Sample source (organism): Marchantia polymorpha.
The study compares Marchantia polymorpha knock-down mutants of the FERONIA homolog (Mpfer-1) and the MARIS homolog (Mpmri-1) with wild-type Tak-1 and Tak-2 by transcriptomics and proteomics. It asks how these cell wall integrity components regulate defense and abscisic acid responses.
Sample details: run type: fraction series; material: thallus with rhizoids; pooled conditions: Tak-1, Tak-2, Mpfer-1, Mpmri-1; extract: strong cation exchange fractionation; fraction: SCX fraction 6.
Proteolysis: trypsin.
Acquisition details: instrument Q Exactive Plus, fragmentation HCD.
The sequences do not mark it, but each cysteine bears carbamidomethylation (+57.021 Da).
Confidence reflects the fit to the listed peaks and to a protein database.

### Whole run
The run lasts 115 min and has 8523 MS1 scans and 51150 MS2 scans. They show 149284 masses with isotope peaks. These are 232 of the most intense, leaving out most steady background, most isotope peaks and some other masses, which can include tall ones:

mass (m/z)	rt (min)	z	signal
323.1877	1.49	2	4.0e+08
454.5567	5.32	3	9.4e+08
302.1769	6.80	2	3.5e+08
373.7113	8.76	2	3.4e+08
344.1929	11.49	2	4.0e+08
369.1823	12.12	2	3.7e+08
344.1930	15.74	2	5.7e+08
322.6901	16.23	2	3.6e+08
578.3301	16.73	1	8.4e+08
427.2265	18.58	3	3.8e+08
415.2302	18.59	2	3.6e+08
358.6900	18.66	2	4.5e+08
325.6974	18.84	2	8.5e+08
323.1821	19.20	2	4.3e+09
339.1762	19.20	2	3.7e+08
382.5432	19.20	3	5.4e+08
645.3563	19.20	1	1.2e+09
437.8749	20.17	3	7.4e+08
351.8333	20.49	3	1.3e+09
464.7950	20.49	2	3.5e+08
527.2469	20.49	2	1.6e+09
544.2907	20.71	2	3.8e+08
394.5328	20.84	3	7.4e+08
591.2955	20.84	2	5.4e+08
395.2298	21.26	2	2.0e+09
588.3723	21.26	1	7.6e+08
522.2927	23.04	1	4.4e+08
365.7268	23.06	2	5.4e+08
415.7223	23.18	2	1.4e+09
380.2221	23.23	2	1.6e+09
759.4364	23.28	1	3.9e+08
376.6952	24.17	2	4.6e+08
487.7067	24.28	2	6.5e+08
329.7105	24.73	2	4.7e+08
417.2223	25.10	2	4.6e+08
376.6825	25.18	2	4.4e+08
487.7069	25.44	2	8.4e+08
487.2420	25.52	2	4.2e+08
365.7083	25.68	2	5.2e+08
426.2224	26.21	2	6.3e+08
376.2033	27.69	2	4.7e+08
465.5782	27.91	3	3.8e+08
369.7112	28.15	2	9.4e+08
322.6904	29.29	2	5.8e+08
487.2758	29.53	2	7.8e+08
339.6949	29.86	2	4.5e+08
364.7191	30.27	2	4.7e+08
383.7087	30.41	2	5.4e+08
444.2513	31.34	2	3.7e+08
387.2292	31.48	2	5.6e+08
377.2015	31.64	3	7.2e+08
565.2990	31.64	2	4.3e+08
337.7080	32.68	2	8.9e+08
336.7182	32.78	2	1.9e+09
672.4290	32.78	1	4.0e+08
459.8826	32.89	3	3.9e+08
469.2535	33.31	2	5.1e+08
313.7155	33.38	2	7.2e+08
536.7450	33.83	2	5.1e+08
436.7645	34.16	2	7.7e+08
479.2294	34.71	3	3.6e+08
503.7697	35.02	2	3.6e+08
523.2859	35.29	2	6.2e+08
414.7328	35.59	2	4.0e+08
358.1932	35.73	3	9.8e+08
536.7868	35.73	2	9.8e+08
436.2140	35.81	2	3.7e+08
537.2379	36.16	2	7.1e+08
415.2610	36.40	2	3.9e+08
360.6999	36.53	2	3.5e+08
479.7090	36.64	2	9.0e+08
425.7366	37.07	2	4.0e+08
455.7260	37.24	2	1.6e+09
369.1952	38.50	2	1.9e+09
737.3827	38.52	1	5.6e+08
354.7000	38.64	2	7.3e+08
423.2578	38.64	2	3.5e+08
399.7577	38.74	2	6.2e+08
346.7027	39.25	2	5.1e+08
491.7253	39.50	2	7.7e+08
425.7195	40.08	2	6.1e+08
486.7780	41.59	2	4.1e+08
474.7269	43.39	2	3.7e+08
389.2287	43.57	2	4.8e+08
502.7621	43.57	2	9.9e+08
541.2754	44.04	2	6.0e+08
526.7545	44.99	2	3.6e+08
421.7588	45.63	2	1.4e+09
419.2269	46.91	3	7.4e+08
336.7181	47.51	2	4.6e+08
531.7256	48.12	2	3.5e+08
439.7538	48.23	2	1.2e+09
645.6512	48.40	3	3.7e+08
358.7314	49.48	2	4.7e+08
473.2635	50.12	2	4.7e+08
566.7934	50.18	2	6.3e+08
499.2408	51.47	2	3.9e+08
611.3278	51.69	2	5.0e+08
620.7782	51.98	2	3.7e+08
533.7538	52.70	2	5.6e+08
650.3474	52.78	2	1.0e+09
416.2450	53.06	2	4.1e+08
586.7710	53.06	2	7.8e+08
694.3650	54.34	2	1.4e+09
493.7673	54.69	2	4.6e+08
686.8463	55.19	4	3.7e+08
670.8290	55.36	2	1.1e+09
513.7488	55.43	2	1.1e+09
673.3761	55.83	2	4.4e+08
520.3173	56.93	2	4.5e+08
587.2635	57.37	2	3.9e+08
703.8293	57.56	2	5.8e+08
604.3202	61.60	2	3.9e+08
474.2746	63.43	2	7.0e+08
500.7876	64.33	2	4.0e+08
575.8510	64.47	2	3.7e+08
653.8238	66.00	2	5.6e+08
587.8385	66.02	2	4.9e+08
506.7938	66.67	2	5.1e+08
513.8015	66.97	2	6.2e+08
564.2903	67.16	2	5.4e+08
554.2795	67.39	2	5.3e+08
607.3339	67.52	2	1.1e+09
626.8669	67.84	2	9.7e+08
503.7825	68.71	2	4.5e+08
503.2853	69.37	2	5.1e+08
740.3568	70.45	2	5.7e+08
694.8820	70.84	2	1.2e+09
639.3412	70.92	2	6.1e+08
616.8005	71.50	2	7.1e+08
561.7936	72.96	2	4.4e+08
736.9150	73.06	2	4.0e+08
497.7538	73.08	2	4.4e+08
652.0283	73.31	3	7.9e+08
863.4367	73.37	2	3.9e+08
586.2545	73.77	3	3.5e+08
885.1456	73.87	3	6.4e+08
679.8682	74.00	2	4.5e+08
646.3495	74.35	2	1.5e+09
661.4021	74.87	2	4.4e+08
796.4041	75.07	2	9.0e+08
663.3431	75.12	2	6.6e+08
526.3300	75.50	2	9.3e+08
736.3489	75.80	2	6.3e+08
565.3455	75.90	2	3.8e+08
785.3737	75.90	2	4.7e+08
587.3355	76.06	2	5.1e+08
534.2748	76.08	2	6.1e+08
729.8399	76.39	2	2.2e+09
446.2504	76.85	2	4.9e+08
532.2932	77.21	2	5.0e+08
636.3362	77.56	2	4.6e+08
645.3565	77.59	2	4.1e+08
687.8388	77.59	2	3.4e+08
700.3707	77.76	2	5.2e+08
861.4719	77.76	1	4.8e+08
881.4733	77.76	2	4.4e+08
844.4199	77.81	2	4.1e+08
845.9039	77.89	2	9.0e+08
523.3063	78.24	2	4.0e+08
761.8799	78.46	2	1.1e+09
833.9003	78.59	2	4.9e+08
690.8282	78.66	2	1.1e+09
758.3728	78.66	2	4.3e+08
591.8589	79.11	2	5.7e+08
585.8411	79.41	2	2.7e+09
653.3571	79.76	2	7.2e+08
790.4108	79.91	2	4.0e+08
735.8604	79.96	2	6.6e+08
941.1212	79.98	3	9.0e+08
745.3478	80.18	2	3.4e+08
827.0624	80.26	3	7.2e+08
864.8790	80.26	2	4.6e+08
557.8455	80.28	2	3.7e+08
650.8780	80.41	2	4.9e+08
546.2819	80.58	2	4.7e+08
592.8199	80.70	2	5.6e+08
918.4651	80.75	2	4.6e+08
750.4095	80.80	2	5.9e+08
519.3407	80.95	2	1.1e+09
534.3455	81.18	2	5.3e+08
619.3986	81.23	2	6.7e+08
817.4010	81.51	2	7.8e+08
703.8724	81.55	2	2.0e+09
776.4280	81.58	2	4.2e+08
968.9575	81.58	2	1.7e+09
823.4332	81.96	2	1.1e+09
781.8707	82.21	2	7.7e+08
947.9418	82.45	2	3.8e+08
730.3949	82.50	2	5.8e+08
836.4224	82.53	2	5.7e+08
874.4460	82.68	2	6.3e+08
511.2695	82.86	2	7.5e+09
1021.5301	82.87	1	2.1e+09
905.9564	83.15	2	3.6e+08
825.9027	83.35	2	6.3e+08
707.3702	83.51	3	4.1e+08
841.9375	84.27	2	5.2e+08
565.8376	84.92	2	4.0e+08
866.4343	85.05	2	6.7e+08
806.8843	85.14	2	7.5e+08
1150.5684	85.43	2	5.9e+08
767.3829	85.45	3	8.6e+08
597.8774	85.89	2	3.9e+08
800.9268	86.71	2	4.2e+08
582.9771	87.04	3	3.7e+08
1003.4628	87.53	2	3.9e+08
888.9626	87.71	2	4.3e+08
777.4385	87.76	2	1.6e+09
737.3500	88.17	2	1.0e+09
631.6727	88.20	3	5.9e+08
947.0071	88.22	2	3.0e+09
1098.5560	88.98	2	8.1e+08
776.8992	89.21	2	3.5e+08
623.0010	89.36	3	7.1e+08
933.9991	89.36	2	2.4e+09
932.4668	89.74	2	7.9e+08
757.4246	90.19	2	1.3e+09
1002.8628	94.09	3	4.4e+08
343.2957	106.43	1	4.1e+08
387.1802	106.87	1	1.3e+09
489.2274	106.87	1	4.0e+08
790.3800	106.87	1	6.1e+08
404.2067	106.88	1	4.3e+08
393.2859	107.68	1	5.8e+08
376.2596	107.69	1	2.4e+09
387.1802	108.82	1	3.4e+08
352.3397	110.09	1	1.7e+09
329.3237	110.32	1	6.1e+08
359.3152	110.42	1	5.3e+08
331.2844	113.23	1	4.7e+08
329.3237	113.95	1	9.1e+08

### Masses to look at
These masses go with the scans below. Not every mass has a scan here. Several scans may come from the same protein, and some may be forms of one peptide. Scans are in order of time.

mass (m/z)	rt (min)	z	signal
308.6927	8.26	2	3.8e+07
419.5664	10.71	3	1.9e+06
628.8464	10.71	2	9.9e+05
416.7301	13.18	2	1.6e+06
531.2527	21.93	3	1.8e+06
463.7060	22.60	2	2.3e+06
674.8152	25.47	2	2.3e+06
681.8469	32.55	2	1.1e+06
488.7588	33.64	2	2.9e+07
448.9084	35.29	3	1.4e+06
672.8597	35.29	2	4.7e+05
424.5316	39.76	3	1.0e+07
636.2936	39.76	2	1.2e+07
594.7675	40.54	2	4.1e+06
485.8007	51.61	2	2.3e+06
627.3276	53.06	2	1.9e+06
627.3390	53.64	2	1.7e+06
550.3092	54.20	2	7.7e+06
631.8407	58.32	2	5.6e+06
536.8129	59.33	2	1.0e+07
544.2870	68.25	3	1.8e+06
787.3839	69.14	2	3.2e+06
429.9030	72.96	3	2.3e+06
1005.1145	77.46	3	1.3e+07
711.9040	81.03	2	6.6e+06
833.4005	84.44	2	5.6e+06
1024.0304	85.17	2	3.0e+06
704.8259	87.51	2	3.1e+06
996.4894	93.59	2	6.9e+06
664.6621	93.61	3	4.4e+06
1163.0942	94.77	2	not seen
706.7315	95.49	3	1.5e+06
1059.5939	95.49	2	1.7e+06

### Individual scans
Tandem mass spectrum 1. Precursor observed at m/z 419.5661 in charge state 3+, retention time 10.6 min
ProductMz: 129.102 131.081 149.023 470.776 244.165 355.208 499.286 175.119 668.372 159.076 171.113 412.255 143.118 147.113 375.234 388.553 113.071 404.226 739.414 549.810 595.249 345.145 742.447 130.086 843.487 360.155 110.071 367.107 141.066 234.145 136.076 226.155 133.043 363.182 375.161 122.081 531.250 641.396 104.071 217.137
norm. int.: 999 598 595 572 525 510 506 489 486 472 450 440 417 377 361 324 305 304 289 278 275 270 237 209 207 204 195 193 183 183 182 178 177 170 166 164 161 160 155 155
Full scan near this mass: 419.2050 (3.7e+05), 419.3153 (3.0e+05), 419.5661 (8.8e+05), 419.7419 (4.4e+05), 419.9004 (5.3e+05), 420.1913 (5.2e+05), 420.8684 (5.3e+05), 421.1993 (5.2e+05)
Interpreted peaks:
147.11  y1 +K
244.17  y2 +P
412.26  y4 +PA
641.40  y6 +TK
742.45  y7 +T
843.49  y8 +T
470.78  y9^2+ +P
499.29  y10^2+ +G
549.81  y11^2+ +T
159.08  b2 +GT
129.10  y1-H2O
130.09  y1-NH3
226.16  y2-H2O
141.07  b2-H2O
131.08  a2
Best hit: GTTGPTTTKPAPK
Match confidence: 0.99
Other candidates: none found

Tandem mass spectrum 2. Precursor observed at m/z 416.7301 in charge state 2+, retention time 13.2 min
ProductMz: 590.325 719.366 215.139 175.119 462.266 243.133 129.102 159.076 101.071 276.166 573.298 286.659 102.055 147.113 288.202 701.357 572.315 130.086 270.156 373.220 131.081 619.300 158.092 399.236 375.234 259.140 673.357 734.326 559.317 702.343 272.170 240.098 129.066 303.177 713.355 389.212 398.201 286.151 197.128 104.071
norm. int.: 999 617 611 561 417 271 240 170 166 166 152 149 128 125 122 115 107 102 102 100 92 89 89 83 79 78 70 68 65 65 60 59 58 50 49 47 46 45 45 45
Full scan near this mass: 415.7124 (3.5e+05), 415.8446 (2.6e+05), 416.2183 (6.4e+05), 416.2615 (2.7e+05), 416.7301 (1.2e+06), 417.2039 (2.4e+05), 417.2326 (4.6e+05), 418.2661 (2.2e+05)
Interpreted peaks:
175.12  y1 +R
276.17  y2 +T
375.23  y3 +V
462.27  y4 +S
590.33  y5 +Q
719.37  y6 +E
243.13  b2 +IE
158.09  y1-NH3
259.14  y2-NH3
572.32  y5-H2O
573.30  y5-NH3
286.66  y5-H2O^2+
701.36  y6-H2O
702.34  y6-NH3
215.14  a2
101.07  Imm-Q
102.06  Imm-E
Best hit: IEQSVTR
Match confidence: 0.99
Other candidates: none found

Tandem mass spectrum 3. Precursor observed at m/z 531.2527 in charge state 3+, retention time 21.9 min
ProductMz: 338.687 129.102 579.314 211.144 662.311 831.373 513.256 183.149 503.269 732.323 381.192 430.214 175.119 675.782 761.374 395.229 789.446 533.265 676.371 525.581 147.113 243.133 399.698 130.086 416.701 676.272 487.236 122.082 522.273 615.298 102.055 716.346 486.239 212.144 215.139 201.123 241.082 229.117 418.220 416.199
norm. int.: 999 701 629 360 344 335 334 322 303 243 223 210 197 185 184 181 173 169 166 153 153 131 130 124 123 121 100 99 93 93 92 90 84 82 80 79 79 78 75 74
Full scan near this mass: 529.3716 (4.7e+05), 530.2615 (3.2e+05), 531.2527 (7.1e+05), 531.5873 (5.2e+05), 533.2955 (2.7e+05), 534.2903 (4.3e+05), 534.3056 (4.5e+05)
Interpreted peaks:
147.11  y1 +K
533.27  y4 +DRD
662.31  y5 +E
761.37  y6 +V
381.19  y6^2+
675.78  y11^2+
732.32  y12^2+ +L
615.30  b5
716.35  b6 +T
831.37  b7 +D
129.10  y1-H2O
130.09  y1-NH3
525.58  precursor-NH3^3+
102.06  Imm-E
Best hit: KLEEDTDVEDRDK
Match confidence: 0.99
Other candidates: none found

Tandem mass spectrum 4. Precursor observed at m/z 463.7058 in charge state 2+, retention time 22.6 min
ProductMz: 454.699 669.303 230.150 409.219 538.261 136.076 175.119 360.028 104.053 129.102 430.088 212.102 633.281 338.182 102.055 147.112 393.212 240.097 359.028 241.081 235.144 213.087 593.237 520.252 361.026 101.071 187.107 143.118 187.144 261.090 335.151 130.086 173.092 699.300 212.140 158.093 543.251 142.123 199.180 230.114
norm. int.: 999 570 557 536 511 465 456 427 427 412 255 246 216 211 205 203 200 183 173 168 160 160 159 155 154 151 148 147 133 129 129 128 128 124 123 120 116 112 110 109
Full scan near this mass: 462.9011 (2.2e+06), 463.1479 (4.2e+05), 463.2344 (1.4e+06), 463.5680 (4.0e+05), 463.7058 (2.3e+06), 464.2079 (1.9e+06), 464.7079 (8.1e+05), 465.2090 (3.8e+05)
Interpreted peaks:
175.12  y1 +R
338.18  y2 +Y
409.22  y3 +A
538.26  y4 +E
669.30  y5 +M
335.15  y5^2+
158.09  y1-NH3
520.25  y4-H2O
240.10  b2-H2O
241.08  b2-NH3
101.07  a1
230.11  a2
454.70  precursor-H2O^2+
261.09  EM internal
102.06  Imm-E
104.05  Imm-M
136.08  Imm-Y
Best hit: QEMEAYR
Match confidence: 0.99
Other candidates: none found

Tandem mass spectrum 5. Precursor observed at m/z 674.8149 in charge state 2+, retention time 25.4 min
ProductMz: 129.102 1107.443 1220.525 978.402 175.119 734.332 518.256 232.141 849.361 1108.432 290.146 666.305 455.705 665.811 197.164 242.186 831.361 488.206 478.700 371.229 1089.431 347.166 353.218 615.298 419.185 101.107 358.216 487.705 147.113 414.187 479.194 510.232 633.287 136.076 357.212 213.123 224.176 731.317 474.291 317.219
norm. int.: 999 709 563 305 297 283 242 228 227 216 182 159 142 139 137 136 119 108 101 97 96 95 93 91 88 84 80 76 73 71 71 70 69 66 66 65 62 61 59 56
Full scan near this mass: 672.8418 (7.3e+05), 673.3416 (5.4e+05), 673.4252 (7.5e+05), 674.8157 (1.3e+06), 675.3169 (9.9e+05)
Against scan 3, the neutral mass is about 243.12 Da lighter. Shared peaks include that scan's b5. Moved by the same mass: that scan's y4 to 290.15 (y2 here), y5 to 419.19 (y3 here), y6 to 518.26 (y4 here).
Interpreted peaks:
175.12  y1 +R
290.15  y2 +D
419.19  y3 +E
518.26  y4 +V
633.29  y5 +D
734.33  y6 +T
849.36  y7 +D
978.40  y8 +E
1107.44  y9 +E
1220.53  y10 +L
242.19  b2 +KL
371.23  b3 +E
615.30  b5 +ED
1089.43  y9-H2O
224.18  b2-H2O
353.22  b3-H2O
101.11  a1
665.81  precursor-H2O^2+
666.31  precursor-NH3^2+
Best hit: KLEEDTDVEDR
Match confidence: 0.99
Other candidates: none found

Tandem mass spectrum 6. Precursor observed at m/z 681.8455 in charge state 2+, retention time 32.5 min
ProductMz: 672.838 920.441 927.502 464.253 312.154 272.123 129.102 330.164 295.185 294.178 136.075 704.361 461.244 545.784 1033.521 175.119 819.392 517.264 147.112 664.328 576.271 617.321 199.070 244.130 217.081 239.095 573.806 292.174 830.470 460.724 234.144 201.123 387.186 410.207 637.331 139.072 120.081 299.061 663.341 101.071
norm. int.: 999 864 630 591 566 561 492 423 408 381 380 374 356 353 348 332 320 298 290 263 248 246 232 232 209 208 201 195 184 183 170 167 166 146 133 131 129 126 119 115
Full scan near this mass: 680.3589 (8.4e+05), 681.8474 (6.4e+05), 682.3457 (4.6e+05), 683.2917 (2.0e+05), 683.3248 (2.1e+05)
Interpreted peaks:
175.12  y1 +R
461.24  y4 +ATN
576.27  y5 +D
704.36  y6 +K
819.39  y7 +D
920.44  y8 +T
460.72  y8^2+
1033.52  y9 +L
517.26  y9^2+
573.81  y10^2+ +L
617.32  y11^2+ +S
217.08  b2 +ES
330.16  b3 +L
199.07  b2-H2O
312.15  b3-H2O
672.84  precursor-H2O^2+
201.12  SL internal
244.13  DK internal
Best hit: ESLLTDKDATNR
Match confidence: 0.99
Other candidates: none found

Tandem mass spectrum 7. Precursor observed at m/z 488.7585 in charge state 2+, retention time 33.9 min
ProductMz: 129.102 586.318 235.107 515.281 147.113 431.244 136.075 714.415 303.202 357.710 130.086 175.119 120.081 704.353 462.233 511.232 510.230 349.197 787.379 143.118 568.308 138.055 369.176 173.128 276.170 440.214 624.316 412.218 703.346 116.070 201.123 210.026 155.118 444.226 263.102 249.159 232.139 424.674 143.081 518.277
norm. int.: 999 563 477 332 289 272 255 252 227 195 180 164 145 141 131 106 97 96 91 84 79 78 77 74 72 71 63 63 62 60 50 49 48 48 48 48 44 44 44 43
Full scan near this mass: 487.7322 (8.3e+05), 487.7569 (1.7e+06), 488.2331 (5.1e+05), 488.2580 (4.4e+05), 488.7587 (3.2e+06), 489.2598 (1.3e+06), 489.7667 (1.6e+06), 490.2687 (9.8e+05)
Interpreted peaks:
147.11  y1 +K
303.20  y3 +GV
515.28  y5 +PD
586.32  y6 +A
714.42  y7 +K
357.71  y7^2+
431.24  y8^2+ +F
263.10  b2 +DF
462.23  b4 +KA
129.10  y1-H2O
130.09  y1-NH3
568.31  y6-H2O
349.20  y7-NH3^2+
444.23  b4-H2O
235.11  a2
276.17  FK internal
369.18  PDGV internal
412.22  KAPD internal
120.08  Imm-F
Best hit: DFKAPDGVK
Match confidence: 0.99
Other candidates: none found

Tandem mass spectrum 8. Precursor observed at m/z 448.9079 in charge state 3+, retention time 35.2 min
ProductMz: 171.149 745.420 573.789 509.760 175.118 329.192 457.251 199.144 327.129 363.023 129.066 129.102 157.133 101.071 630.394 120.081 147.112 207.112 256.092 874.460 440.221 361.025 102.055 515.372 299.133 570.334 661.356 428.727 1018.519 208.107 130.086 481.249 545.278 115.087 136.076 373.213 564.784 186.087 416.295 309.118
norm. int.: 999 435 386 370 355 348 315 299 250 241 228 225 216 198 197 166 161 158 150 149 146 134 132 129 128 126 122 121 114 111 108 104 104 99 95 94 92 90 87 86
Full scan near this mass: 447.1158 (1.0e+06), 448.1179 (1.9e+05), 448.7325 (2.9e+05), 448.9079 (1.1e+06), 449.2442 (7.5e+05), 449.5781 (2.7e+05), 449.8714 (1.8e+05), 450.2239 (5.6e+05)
Interpreted peaks:
175.12  y1 +R
416.30  y3 +LK
630.39  y5 +DV
745.42  y6 +N(deam)
373.21  y6^2+
874.46  y7 +E
481.25  y8^2+ +S
1018.52  y9 +G
509.76  y9^2+
545.28  y10^2+ +A
573.79  y11^2+ +G
199.14  b2 +VV
428.73  y7-H2O^2+
564.78  y11-H2O^2+
171.15  a2
101.07  GA-CO internal
129.07  GA internal
186.09  GAG internal
102.06  Imm-E
Best hit: VVGAGSEN(deam)DVLKR
Match confidence: 0.99
Other candidates: none found

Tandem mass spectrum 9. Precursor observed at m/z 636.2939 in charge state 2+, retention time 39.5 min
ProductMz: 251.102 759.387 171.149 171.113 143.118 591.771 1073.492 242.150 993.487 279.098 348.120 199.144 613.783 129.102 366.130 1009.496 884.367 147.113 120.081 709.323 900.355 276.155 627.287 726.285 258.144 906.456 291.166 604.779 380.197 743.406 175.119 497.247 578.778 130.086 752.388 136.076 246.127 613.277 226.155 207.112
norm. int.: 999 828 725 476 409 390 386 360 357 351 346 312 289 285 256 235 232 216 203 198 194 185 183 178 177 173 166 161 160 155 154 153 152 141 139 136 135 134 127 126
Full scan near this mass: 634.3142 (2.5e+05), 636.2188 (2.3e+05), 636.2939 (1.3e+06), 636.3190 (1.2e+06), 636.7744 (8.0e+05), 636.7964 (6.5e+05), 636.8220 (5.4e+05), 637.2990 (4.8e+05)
Interpreted peaks:
147.11  y1 +K
276.16  y2 +E
759.39  y6
380.20  y6^2+
906.46  y7 +F
993.49  y8 +S
497.25  y8^2+
578.78  y9^2+ +Y
279.10  b2 +DY
366.13  b3 +S
129.10  y1-H2O
130.09  y1-NH3
258.14  y2-H2O
348.12  b3-H2O
251.10  a2
627.29  precursor-H2O^2+
226.16  PK internal
120.08  Imm-F
136.08  Imm-Y
Best hit: DYSFPKEEEK
Match confidence: 0.99
Other candidates: none found

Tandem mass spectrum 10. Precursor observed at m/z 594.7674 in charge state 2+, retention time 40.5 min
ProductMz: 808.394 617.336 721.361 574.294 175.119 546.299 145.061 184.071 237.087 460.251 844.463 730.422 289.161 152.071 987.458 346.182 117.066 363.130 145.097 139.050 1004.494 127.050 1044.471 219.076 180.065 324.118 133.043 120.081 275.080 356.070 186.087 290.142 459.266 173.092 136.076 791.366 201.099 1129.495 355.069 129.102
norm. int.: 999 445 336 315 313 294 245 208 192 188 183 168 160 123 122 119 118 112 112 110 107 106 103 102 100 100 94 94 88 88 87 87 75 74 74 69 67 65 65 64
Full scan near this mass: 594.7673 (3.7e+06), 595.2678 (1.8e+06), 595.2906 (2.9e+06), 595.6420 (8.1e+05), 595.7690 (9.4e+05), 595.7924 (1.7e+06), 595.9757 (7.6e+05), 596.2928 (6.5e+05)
Interpreted peaks: no ion series assigned
Best hit: no peptide assigned
Seems to contain ions of: ANCNLASLGNR (2+, m/z 595.29): y1 175.12, b2 186.09, y2 289.16, y3 346.18, y4 459.27, y5 546.30, y6 617.34, y7 730.42, y8 844.46, y9 1004.49

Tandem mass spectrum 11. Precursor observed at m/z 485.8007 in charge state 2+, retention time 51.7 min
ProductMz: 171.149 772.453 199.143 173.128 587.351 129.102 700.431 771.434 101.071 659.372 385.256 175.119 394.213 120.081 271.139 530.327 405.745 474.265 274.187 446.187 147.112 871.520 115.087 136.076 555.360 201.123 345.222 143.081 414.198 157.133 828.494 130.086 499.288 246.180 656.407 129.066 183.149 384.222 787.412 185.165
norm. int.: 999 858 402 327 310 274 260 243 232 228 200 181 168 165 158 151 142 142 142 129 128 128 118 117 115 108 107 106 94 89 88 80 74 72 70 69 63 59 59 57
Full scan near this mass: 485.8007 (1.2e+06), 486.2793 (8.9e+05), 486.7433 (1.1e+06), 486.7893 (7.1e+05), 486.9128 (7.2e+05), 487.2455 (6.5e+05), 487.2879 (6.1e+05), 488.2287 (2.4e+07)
Interpreted peaks:
147.11  y1 +K
246.18  y2 +V
530.33  y5 +NGI
659.37  y6 +E
772.45  y7 +L
871.52  y8 +V
199.14  b2 +VV
129.10  y1-H2O
130.09  y1-NH3
171.15  a2
414.20  LENG internal
Best hit: VVLENGIVK
Match confidence: 0.99
Other candidates: none found
Looks chimeric with: AAQIIEGIR (2+, m/z 485.79): b2 143.08, y1 175.12, b3 271.14, y3 345.22, b4 384.22, y4 474.27, y5 587.35, y6 700.43, y7 828.49

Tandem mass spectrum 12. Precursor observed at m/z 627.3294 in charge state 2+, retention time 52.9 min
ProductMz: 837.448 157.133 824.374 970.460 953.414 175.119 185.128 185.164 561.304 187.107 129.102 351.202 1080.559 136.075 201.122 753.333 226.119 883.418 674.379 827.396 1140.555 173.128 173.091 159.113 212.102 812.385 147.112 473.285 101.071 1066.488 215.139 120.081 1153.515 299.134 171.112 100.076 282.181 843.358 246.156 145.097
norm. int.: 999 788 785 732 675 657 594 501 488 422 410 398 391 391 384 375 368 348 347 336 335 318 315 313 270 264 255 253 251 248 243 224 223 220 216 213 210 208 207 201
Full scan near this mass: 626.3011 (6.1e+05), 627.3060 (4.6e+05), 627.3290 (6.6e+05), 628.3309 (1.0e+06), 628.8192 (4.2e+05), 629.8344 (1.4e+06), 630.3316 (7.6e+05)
Interpreted peaks:
175.12  y1 +R
561.30  y5
674.38  y6 +I
837.45  y7 +Y
1080.56  y10 +GSV
173.09  b2 +AT
212.10  b3-H2O
299.13  b4-H2O
145.10  a2
136.08  Imm-Y
Best hit: ATGSVYIVAESR picked at isotope +1
Match confidence: 0.85
Other candidates: none found

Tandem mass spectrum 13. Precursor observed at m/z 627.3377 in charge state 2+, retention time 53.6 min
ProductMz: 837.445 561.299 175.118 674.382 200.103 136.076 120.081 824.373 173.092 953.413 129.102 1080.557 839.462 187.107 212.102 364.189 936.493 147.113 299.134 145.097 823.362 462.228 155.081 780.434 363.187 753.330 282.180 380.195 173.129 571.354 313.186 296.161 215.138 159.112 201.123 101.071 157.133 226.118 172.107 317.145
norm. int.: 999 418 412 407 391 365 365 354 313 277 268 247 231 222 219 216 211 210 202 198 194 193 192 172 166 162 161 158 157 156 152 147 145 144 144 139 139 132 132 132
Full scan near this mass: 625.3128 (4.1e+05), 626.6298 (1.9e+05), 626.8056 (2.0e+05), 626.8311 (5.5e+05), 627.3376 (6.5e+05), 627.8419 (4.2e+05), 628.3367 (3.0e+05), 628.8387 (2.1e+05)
Interpreted peaks:
175.12  y1 +R
462.23  y4 +AES
561.30  y5 +V
674.38  y6 +I
837.45  y7 +Y
1080.56  y10 +GSV
173.09  b2 +AT
317.15  b4 +GS
155.08  b2-H2O
212.10  b3-H2O
299.13  b4-H2O
145.10  a2
159.11  SV-CO internal
187.11  SV internal
136.08  Imm-Y
Best hit: ATGSVYIVAESR picked at isotope +1
Match confidence: 0.90
Other candidates: none found

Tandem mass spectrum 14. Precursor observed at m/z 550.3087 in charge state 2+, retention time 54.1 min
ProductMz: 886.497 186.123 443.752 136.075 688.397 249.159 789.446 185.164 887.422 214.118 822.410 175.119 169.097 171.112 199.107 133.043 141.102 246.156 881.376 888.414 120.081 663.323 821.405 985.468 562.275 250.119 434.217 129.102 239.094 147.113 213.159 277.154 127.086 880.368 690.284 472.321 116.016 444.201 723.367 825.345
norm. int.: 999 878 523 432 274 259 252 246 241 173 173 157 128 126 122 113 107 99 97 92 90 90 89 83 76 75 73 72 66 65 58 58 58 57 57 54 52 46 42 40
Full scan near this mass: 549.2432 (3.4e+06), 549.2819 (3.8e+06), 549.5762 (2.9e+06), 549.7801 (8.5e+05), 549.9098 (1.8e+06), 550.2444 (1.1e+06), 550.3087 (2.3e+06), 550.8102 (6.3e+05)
Interpreted peaks:
175.12  y1 +R
246.16  y2 +A
472.32  y4 +IL
688.40  y6 +SE
789.45  y7 +T
886.50  y8 +P
443.75  y8^2+
214.12  b2 +NV
723.37  b7-H2O
186.12  a2
171.11  PT-CO internal
199.11  PT internal
Best hit: NVPTSEILAR
Match confidence: 0.99
Other candidates: none found

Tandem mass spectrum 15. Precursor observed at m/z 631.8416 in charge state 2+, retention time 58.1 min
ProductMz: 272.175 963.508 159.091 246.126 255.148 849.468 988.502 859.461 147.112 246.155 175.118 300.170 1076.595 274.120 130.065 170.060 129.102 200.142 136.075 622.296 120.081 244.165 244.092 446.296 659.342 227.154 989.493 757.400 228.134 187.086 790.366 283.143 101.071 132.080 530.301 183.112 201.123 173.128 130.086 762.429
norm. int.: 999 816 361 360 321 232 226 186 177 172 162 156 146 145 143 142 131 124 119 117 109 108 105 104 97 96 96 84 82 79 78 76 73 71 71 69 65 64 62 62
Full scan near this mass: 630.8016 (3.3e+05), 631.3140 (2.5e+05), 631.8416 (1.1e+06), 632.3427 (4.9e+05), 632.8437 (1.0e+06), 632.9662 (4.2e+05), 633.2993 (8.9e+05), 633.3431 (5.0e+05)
Interpreted peaks:
147.11  y1 +K
446.30  y4 +SLV
762.43  y7 +STQ
849.47  y8 +S
963.51  y9 +N
1076.60  y10 +I
300.17  b2 +WI
129.10  y1-H2O
130.09  y1-NH3
272.18  a2
173.13  SL-CO internal
183.11  SL-H2O internal
201.12  SL internal
228.13  IN internal
101.07  Imm-Q
159.09  Imm-W
Best hit: WINSSTQSLVK
Match confidence: 0.99
Other candidates: none found

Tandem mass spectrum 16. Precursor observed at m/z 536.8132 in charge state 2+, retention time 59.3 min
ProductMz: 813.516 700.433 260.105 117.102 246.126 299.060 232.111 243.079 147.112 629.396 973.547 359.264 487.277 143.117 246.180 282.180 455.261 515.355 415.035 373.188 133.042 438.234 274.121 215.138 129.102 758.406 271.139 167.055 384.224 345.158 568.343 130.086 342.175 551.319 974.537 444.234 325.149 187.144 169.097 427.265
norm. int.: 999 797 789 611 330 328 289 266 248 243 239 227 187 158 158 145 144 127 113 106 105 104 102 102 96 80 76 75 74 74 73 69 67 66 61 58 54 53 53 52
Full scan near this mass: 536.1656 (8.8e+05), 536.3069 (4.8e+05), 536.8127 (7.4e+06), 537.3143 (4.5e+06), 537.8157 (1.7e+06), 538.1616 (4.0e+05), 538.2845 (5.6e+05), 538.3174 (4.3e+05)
Interpreted peaks:
147.11  y1 +K
246.18  y2 +V
359.26  y3 +I
515.36  y5 +GV
629.40  y6 +N
700.43  y7 +A
813.52  y8 +L
973.55  y9 +C
487.28  y9^2+
260.11  b2 +VC
373.19  b3 +L
129.10  y1-H2O
130.09  y1-NH3
232.11  a2
246.13  CL-CO internal
271.14  NGV internal
274.12  CL internal
342.18  ANGV internal
345.16  CLA internal
384.22  NGVI internal
133.04  Imm-C(cam)
Best hit: VCLANGVIVK
Match confidence: 0.99
Other candidates: none found

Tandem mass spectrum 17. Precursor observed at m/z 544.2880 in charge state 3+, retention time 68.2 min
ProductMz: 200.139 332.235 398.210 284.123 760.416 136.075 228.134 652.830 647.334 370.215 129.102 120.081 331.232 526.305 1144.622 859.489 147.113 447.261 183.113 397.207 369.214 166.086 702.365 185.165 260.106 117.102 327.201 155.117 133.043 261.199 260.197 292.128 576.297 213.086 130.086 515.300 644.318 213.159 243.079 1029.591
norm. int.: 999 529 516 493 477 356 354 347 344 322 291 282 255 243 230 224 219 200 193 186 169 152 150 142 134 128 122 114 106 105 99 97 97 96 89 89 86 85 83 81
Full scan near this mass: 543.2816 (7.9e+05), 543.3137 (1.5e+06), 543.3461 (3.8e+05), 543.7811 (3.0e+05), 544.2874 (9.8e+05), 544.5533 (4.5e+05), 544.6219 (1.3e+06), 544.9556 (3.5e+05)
Interpreted peaks:
147.11  y1 +K
447.26  y4 +DGK
576.30  y5 +E
647.33  y6 +A
760.42  y7 +L
859.49  y8 +V
1029.59  y10 +GL
515.30  y10^2+
1144.62  y11 +N(deam)
652.83  y12^2+ +C
702.37  y13^2+ +V
228.13  b2 +NL
327.20  b3 +V
129.10  y1-H2O
130.09  y1-NH3
644.32  y12-NH3^2+
200.14  a2
185.17  LV-CO internal
213.16  LV internal
260.11  VC internal
133.04  Imm-C(cam)
Best hit: NLVCN(deam)GLVLAEDGKK
Match confidence: 0.99
Other candidates: none found

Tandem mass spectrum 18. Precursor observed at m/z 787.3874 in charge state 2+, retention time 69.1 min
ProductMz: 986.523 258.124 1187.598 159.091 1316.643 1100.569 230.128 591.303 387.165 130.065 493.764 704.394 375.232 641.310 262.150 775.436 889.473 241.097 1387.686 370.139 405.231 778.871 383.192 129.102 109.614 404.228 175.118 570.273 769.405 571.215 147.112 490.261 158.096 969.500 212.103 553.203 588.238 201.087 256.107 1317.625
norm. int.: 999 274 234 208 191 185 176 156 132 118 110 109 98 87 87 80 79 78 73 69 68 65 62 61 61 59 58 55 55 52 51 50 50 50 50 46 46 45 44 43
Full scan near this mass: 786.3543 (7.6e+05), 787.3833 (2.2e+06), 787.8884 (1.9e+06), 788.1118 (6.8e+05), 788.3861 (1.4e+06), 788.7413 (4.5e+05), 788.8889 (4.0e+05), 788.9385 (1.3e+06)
Interpreted peaks:
175.12  y1 +R
262.15  y2 +S
375.23  y3 +I
490.26  y4 +D
591.30  y5 +T
704.39  y6 +L
775.44  y7 +A
889.47  y8 +N
986.52  y9 +P
493.76  y9^2+
1100.57  y10 +N
1187.60  y11 +S
1316.64  y12 +E
1387.69  y13 +A
258.12  b2 +WA
387.17  b3 +E
588.24  b5 +SN
969.50  y9-NH3
571.22  b5-NH3
230.13  a2
778.87  precursor-NH3^2+
201.09  AE internal
212.10  NP internal
159.09  Imm-W
Best hit: WAESNPNALTDISR
Match confidence: 0.99
Other candidates: none found

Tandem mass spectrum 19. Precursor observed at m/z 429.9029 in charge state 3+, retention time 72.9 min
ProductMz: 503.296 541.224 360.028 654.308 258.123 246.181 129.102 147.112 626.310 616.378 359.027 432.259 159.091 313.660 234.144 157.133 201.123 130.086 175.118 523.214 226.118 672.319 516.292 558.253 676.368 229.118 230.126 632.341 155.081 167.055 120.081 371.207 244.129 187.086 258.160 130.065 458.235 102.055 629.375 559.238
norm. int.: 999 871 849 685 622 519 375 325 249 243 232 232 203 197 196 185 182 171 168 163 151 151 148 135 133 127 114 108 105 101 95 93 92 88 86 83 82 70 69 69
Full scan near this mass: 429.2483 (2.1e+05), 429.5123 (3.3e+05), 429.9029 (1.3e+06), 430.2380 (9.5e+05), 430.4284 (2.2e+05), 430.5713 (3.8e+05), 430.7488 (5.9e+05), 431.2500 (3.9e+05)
Interpreted peaks:
147.11  y1 +K
246.18  y2 +V
432.26  y3 +W
503.30  y4 +A
616.38  y5 +I
559.24  b5
672.32  b6 +I
129.10  y1-H2O
130.09  y1-NH3
541.22  b5-H2O
654.31  b6-H2O
102.06  a1
201.12  DI-CO internal
229.12  DI internal
230.13  AW-CO internal
244.13  DK internal
258.12  AW internal
371.21  IAW internal
159.09  Imm-W
Best hit: EADKDIIAWVK
Match confidence: 0.99
Other candidates: none found

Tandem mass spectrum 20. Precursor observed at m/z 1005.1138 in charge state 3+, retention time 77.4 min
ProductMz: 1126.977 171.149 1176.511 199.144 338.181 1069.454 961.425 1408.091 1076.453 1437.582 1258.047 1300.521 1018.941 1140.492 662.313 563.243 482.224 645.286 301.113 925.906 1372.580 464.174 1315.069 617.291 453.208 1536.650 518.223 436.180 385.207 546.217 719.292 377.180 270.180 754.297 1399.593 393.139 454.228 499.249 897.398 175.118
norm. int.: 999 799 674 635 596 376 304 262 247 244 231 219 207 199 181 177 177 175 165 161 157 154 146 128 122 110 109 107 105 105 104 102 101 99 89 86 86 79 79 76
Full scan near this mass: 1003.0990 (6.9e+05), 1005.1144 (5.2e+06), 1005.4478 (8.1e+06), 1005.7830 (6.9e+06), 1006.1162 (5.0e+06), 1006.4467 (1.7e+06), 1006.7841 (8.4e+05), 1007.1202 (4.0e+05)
Interpreted peaks:
175.12  y1 +R
338.18  y2 +Y
453.21  y3 +D
754.30  y6 +GED
1069.45  y9 +PAF
1140.49  y10 +A
1300.52  y11 +C
1437.58  y12 +H
719.29  y12^2+
1536.65  y13 +V
897.40  y16^2+ +TGV
925.91  y17^2+ +G
961.43  y18^2+ +A
1018.94  y19^2+ +D
1076.45  y20^2+ +D
1126.98  y21^2+ +T
1176.51  y22^2+ +V
1258.05  y23^2+ +Y
1315.07  y24^2+ +N
1372.58  y25^2+ +D
1408.09  y26^2+ +A
199.14  b2 +VV
270.18  b3 +A
385.21  b4 +D
499.25  b5 +N
662.31  b6 +Y
436.18  y3-NH3
1399.59  y26-NH3^2+
482.22  b5-NH3
645.29  b6-NH3
171.15  a2
301.11  ADN internal
377.18  NYV internal
393.14  DNY internal
464.17  ADNY internal
Best hit: VVADNYVTDDAGTGVVHCAPAFGEDDYR
Match confidence: 0.99
Other candidates: none found

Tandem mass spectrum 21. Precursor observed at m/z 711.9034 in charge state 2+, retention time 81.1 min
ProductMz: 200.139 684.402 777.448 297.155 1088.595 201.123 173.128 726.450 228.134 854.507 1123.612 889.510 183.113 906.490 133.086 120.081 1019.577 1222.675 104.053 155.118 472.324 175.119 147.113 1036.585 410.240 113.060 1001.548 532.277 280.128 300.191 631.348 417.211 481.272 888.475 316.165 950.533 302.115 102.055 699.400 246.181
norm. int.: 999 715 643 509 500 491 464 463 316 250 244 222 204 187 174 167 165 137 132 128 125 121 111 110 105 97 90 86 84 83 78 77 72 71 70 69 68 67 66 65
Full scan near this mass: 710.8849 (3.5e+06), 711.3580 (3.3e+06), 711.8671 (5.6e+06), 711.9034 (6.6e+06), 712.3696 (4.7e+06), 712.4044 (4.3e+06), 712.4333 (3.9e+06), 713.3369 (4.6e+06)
Interpreted peaks:
147.11  y1 +K
246.18  y2 +V
726.45  y8
889.51  y9 +Y
1036.59  y10 +F
1123.61  y11 +S
1222.68  y12 +V
201.12  b2 +TV
300.19  b3 +V
183.11  b2-H2O
173.13  a2
297.16  PAAG internal
120.08  Imm-F
Best hit: TVVSFYPAAGAIVK
Match confidence: 0.99
Other candidates: none found

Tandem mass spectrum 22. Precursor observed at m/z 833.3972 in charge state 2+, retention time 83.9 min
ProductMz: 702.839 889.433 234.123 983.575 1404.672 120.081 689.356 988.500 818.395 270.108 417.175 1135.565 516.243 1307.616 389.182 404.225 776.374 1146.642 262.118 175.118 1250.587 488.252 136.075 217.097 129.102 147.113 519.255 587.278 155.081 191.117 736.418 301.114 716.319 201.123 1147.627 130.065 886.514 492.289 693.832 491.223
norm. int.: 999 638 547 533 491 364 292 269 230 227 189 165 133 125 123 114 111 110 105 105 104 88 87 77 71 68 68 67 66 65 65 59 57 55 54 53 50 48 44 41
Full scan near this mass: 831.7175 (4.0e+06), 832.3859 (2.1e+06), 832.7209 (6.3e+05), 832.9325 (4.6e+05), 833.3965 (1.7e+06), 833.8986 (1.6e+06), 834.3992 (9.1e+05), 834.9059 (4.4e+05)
Interpreted peaks:
175.12  y1 +R
404.23  y3 +QT
519.26  y4 +D
689.36  y6 +GL
818.40  y7 +E
889.43  y8 +A
988.50  y9 +V
1135.57  y10 +F
1250.59  y11 +D
1307.62  y12 +G
1404.67  y13 +P
702.84  y13^2+
776.37  y14^2+ +F
262.12  b2 +NF
693.83  y13-H2O^2+
234.12  a2
155.08  PG internal
270.11  PGD internal
417.18  FPGD internal
516.24  PGDFV internal
587.28  PGDFVA internal
120.08  Imm-F
Best hit: NFPGDFVAEGLDQTR
Match confidence: 0.99
Other candidates: none found

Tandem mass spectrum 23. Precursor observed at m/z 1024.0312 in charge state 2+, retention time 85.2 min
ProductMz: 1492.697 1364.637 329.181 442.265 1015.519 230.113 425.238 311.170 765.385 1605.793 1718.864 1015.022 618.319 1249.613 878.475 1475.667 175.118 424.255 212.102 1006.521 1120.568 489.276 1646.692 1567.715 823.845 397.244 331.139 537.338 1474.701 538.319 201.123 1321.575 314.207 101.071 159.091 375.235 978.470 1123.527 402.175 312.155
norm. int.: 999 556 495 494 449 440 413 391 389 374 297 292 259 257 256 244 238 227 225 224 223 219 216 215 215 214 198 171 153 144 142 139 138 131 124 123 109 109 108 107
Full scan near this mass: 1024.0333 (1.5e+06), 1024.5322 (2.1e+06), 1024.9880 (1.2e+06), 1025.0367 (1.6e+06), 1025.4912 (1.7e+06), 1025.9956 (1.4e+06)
Interpreted peaks:
175.12  y1 +R
375.24  y3 +SL
489.28  y4 +N
618.32  y5 +E
765.39  y6 +F
878.48  y7 +L
1006.52  y8 +Q
1120.57  y9 +N
1249.61  y10 +E
1364.64  y11 +D
1492.70  y12 +Q
1605.79  y13 +I
1718.86  y14 +L
230.11  b2 +QT
329.18  b3 +V
442.27  b4 +L
1475.67  y12-NH3
212.10  b2-H2O
311.17  b3-H2O
312.16  b3-NH3
424.26  b4-H2O
425.24  b4-NH3
537.34  b5-H2O
538.32  b5-NH3
101.07  a1
1015.02  precursor-H2O^2+
1015.52  precursor-NH3^2+
201.12  TV internal
314.21  TVL internal
Best hit: QTVLIQDENQLFENSLR
Match confidence: 0.99
Other candidates: none found

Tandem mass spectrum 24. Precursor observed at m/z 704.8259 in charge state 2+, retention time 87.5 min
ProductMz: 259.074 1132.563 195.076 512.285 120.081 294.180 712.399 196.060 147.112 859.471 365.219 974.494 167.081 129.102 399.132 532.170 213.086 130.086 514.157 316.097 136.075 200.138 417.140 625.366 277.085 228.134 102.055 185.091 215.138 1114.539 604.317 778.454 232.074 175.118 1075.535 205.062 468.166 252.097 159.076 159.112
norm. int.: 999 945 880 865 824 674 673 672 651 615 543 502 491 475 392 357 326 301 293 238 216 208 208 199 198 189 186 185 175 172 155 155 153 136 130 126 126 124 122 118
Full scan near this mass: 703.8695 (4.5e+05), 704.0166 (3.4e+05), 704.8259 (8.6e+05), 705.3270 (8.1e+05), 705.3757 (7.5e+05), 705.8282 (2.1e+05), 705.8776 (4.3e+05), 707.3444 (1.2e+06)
Interpreted peaks:
147.11  y1 +K
294.18  y2 +F
365.22  y3 +A
512.29  y4 +F
625.37  y5 +I
712.40  y6 +S
859.47  y7 +F
974.49  y8 +D
1075.54  y9 +T
1132.56  y10 +G
277.09  b2 +EM(ox)
129.10  y1-H2O
130.09  y1-NH3
213.09  b2-CH4SO
259.07  b2-H2O
316.10  b3-H2O
417.14  b4-H2O
532.17  b5-H2O
102.06  a1
159.08  GT internal
205.06  M(ox)G internal
120.08  Imm-F
Best hit: EM(ox)GTDFSIFAFK
Match confidence: 0.99
Other candidates: none found

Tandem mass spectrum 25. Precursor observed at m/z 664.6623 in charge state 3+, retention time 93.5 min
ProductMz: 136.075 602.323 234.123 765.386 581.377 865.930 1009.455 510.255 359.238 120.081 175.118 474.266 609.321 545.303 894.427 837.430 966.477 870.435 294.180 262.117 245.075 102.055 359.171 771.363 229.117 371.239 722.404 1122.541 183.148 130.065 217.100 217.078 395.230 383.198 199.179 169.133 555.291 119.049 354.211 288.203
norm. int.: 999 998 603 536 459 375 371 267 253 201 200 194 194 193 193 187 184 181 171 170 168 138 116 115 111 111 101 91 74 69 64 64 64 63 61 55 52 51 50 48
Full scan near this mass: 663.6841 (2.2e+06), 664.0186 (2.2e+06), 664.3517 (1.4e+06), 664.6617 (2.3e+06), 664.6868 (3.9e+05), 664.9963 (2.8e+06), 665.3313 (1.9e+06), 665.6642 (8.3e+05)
Interpreted peaks:
175.12  y1 +R
288.20  y2 +L
359.24  y3 +A
474.27  y4 +D
545.30  y5 +A
602.32  y6 +G
765.39  y7 +Y
383.20  y7^2+
894.43  y8 +E
1009.46  y9 +D
1122.54  y10 +L
865.93  y16^2+
262.12  b2 +NF
359.17  b3 +P
555.29  b5 +PV
771.36  b7 +TD
870.44  b8 +V
234.12  a2
229.12  LD internal
245.08  DE internal
294.18  PPV internal
395.23  PPVT internal
510.26  PPVTD internal
609.32  PPVTDV internal
102.06  Imm-E
120.08  Imm-F
136.08  Imm-Y
Best hit: NFPPVTDVLDEYGADALR
Match confidence: 0.99
Other candidates: none found

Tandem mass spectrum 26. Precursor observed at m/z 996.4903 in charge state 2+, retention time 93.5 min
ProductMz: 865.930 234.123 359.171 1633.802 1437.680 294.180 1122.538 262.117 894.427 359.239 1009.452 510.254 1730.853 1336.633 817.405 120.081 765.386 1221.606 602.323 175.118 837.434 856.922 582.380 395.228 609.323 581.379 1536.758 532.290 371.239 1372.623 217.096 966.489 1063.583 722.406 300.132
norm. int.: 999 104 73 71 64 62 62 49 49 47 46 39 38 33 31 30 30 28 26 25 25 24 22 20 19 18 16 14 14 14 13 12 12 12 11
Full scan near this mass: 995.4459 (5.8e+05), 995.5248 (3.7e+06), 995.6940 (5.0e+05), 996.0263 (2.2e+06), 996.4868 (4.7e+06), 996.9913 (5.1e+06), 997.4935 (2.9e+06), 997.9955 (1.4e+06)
The same neutral mass as scan 25, in a different charge state and at about the same time. The peaks in common include that scan's y1, y3, y6, y7, y8, y9, y10 and y16^2+.
Interpreted peaks:
175.12  y1 +R
359.24  y3 +AL
602.32  y6 +GAD
765.39  y7 +Y
894.43  y8 +E
1009.45  y9 +D
1122.54  y10 +L
1221.61  y11 +V
1336.63  y12 +D
1437.68  y13 +T
1536.76  y14 +V
1633.80  y15 +P
817.41  y15^2+
1730.85  y16 +P
865.93  y16^2+
262.12  b2 +NF
359.17  b3 +P
856.92  y16-H2O^2+
966.49  b9-NH3
234.12  a2
294.18  PPV internal
395.23  PPVT internal
510.25  PPVTD internal
609.32  PPVTDV internal
120.08  Imm-F
Best hit: NFPPVTDVLDEYGADALR
Match confidence: 0.99
Other candidates: none found

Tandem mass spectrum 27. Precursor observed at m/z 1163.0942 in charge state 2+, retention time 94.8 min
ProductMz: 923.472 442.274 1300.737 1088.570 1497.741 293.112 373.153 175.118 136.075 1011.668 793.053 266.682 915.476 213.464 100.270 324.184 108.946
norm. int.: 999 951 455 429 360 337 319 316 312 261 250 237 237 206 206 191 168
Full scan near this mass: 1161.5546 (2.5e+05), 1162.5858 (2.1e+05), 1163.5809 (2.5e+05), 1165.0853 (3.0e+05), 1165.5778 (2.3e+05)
Interpreted peaks: no ion series assigned
Best hit: not identified

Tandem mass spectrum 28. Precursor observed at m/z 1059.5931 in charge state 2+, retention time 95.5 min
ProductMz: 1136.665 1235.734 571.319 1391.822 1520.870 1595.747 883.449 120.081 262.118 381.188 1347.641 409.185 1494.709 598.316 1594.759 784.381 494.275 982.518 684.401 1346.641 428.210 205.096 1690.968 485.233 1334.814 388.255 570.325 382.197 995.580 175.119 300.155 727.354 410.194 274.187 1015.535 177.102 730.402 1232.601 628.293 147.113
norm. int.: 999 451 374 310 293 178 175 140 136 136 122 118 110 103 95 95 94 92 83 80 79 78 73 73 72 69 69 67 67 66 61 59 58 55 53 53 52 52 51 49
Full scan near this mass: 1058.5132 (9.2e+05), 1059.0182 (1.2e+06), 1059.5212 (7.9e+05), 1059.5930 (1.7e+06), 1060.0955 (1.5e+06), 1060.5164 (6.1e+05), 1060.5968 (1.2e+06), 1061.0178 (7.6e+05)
Interpreted peaks:
175.12  y1 +R
274.19  y2 +V
571.32  y5 +PAE
684.40  y6 +L
1136.67  y10
1235.73  y11 +V
1391.82  y13 +GV
1520.87  y14 +E
1690.97  y16 +GI
300.16  b3 +VAE
428.21  b4 +Q
485.23  b5 +G
598.32  b6 +I
727.35  b7 +E
784.38  b8 +G
883.45  b9 +V
982.52  b10 +V
570.33  a6
Best hit: VAEQGIEGVVPLELLPAEVR
Match confidence: 0.99
Other candidates: none found

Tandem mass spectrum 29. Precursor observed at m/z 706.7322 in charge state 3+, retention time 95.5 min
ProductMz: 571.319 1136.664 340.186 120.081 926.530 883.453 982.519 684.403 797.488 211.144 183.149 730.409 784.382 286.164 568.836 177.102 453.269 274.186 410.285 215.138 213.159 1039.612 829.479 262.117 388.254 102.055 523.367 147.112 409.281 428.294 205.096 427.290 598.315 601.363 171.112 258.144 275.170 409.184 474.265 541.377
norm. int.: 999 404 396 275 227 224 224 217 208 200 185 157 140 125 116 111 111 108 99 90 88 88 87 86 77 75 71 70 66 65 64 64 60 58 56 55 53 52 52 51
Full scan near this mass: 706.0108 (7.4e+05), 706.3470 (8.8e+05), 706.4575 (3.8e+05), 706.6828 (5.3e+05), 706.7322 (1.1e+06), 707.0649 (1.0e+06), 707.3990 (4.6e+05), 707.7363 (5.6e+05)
Same neutral mass as scan 28, in a different charge state and at about the same time. The peaks in common include scan 28's b6, b8, b9, b10, y2, y5, y6 and y10.
Interpreted peaks:
274.19  y2 +VR
474.27  y4 +AE
571.32  y5 +P
286.16  y5^2+
684.40  y6 +L
797.49  y7 +L
926.53  y8 +E
1039.61  y9 +L
1136.66  y10 +P
568.84  y10^2+
171.11  b2 +VA
598.32  b6
784.38  b8 +EG
883.45  b9 +V
982.52  b10 +V
183.15  PL-CO internal
211.14  PL internal
340.19  PLE internal
409.28  VVPL internal
453.27  PLEL internal
102.06  Imm-E
Best hit: VAEQGIEGVVPLELLPAEVR
Match confidence: 0.99
Other candidates: none found

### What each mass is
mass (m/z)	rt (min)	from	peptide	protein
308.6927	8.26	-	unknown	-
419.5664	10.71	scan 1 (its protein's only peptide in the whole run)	GTTGPTTTKPAPK	Metaxin (A0AAF6ARZ3) (rests on one peptide)
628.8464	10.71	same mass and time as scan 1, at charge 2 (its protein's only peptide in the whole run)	GTTGPTTTKPAPK	Metaxin (A0AAF6ARZ3) (rests on one peptide)
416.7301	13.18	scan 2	IEQSVTR	isoleucine--tRNA ligase (A0AAF6BU49)
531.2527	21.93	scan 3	KLEEDTDVEDRDK	Uncharacterized protein (A0A176VFI2)
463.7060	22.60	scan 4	QEMEAYR	isoleucine--tRNA ligase (A0AAF6BU49)
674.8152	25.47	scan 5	KLEEDTDVEDR	Uncharacterized protein (A0A176VFI2)
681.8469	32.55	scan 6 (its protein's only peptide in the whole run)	ESLLTDKDATNR	Essential protein Yae1 N-terminal domain-containing protein (A0A176VVP2) (rests on one peptide)
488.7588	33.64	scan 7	DFKAPDGVK	isoleucine--tRNA ligase (A0AAF6BU49)
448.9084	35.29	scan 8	VVGAGSEN(deam)DVLKR	isoleucine--tRNA ligase (A0AAF6BU49)
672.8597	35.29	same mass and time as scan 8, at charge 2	VVGAGSEN(deam)DVLKR	isoleucine--tRNA ligase (A0AAF6BU49)
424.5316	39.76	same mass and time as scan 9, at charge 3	DYSFPKEEEK	isoleucine--tRNA ligase (A0AAF6BU49)
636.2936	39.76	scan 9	DYSFPKEEEK	isoleucine--tRNA ligase (A0AAF6BU49)
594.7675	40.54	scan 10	unknown	-
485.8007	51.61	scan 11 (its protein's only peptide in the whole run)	VVLENGIVK	rhamnogalacturonan endolyase (A0A176VNS9) (rests on one peptide)
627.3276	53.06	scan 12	ATGSVYIVAESR picked at isotope +1	isoleucine--tRNA ligase (A0AAF6BU49)
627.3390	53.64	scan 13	ATGSVYIVAESR picked at isotope +1	isoleucine--tRNA ligase (A0AAF6BU49)
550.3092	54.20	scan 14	NVPTSEILAR	Uncharacterized protein (A0AAF6BGF4)
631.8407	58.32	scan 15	WINSSTQSLVK	isoleucine--tRNA ligase (A0AAF6BU49)
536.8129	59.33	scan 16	VCLANGVIVK	isoleucine--tRNA ligase (A0AAF6BU49)
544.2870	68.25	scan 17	NLVCN(deam)GLVLAEDGKK	isoleucine--tRNA ligase (A0AAF6BU49)
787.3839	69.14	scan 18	WAESNPNALTDISR	THO complex subunit 1 (A0AAF6AW05)
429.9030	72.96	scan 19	EADKDIIAWVK	isoleucine--tRNA ligase (A0AAF6BU49)
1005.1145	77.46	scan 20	VVADNYVTDDAGTGVVHCAPAFGEDDYR	isoleucine--tRNA ligase (A0AAF6BU49)
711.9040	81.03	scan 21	TVVSFYPAAGAIVK	Uncharacterized protein (A0AAF6BGF4)
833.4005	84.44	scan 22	NFPGDFVAEGLDQTR	isoleucine--tRNA ligase (A0AAF6BU49)
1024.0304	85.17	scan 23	QTVLIQDENQLFENSLR	THO complex subunit 1 (A0AAF6AW05)
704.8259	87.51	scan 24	EM(ox)GTDFSIFAFK	Uncharacterized protein (A0A176VFI2)
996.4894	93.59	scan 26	NFPPVTDVLDEYGADALR	isoleucine--tRNA ligase (A0AAF6BU49)
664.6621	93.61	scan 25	NFPPVTDVLDEYGADALR	isoleucine--tRNA ligase (A0AAF6BU49)
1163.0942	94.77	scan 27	unknown	-
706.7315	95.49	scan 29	VAEQGIEGVVPLELLPAEVR	THO complex subunit 1 (A0AAF6AW05)
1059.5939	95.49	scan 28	VAEQGIEGVVPLELLPAEVR	THO complex subunit 1 (A0AAF6AW05)

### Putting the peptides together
- Scans 2, 4, 7, 8, 9, 12, 13, 15, 16, 17, 19, 20, 22, 25 and 26: 13 peptides of isoleucine--tRNA ligase (Mp_6g20330, A0AAF6BU49). These scans cover residues 9-18, 253-264, 349-386, 414-424, 595-609, 630-644, 651-668, 740-750, 754-760, 856-862, 988-996 and 1054-1066 of its 1188 residues.
- Scans 3, 5 and 24: 3 peptides of Uncharacterized protein (AXG93_4751s1080, A0A176VFI2). These scans cover residues 538-550 and 693-704 of its 853 residues.
- Scans 14 and 21: 2 peptides of Uncharacterized protein (Mp_5g08930, A0AAF6BGF4). These scans cover residues 86-99 and 340-349 of its 467 residues.
- Scans 18, 23, 28 and 29: 3 peptides of THO complex subunit 1 (Mp_3g00800, A0AAF6AW05). These scans cover residues 125-141, 501-514 and 568-587 of its 710 residues.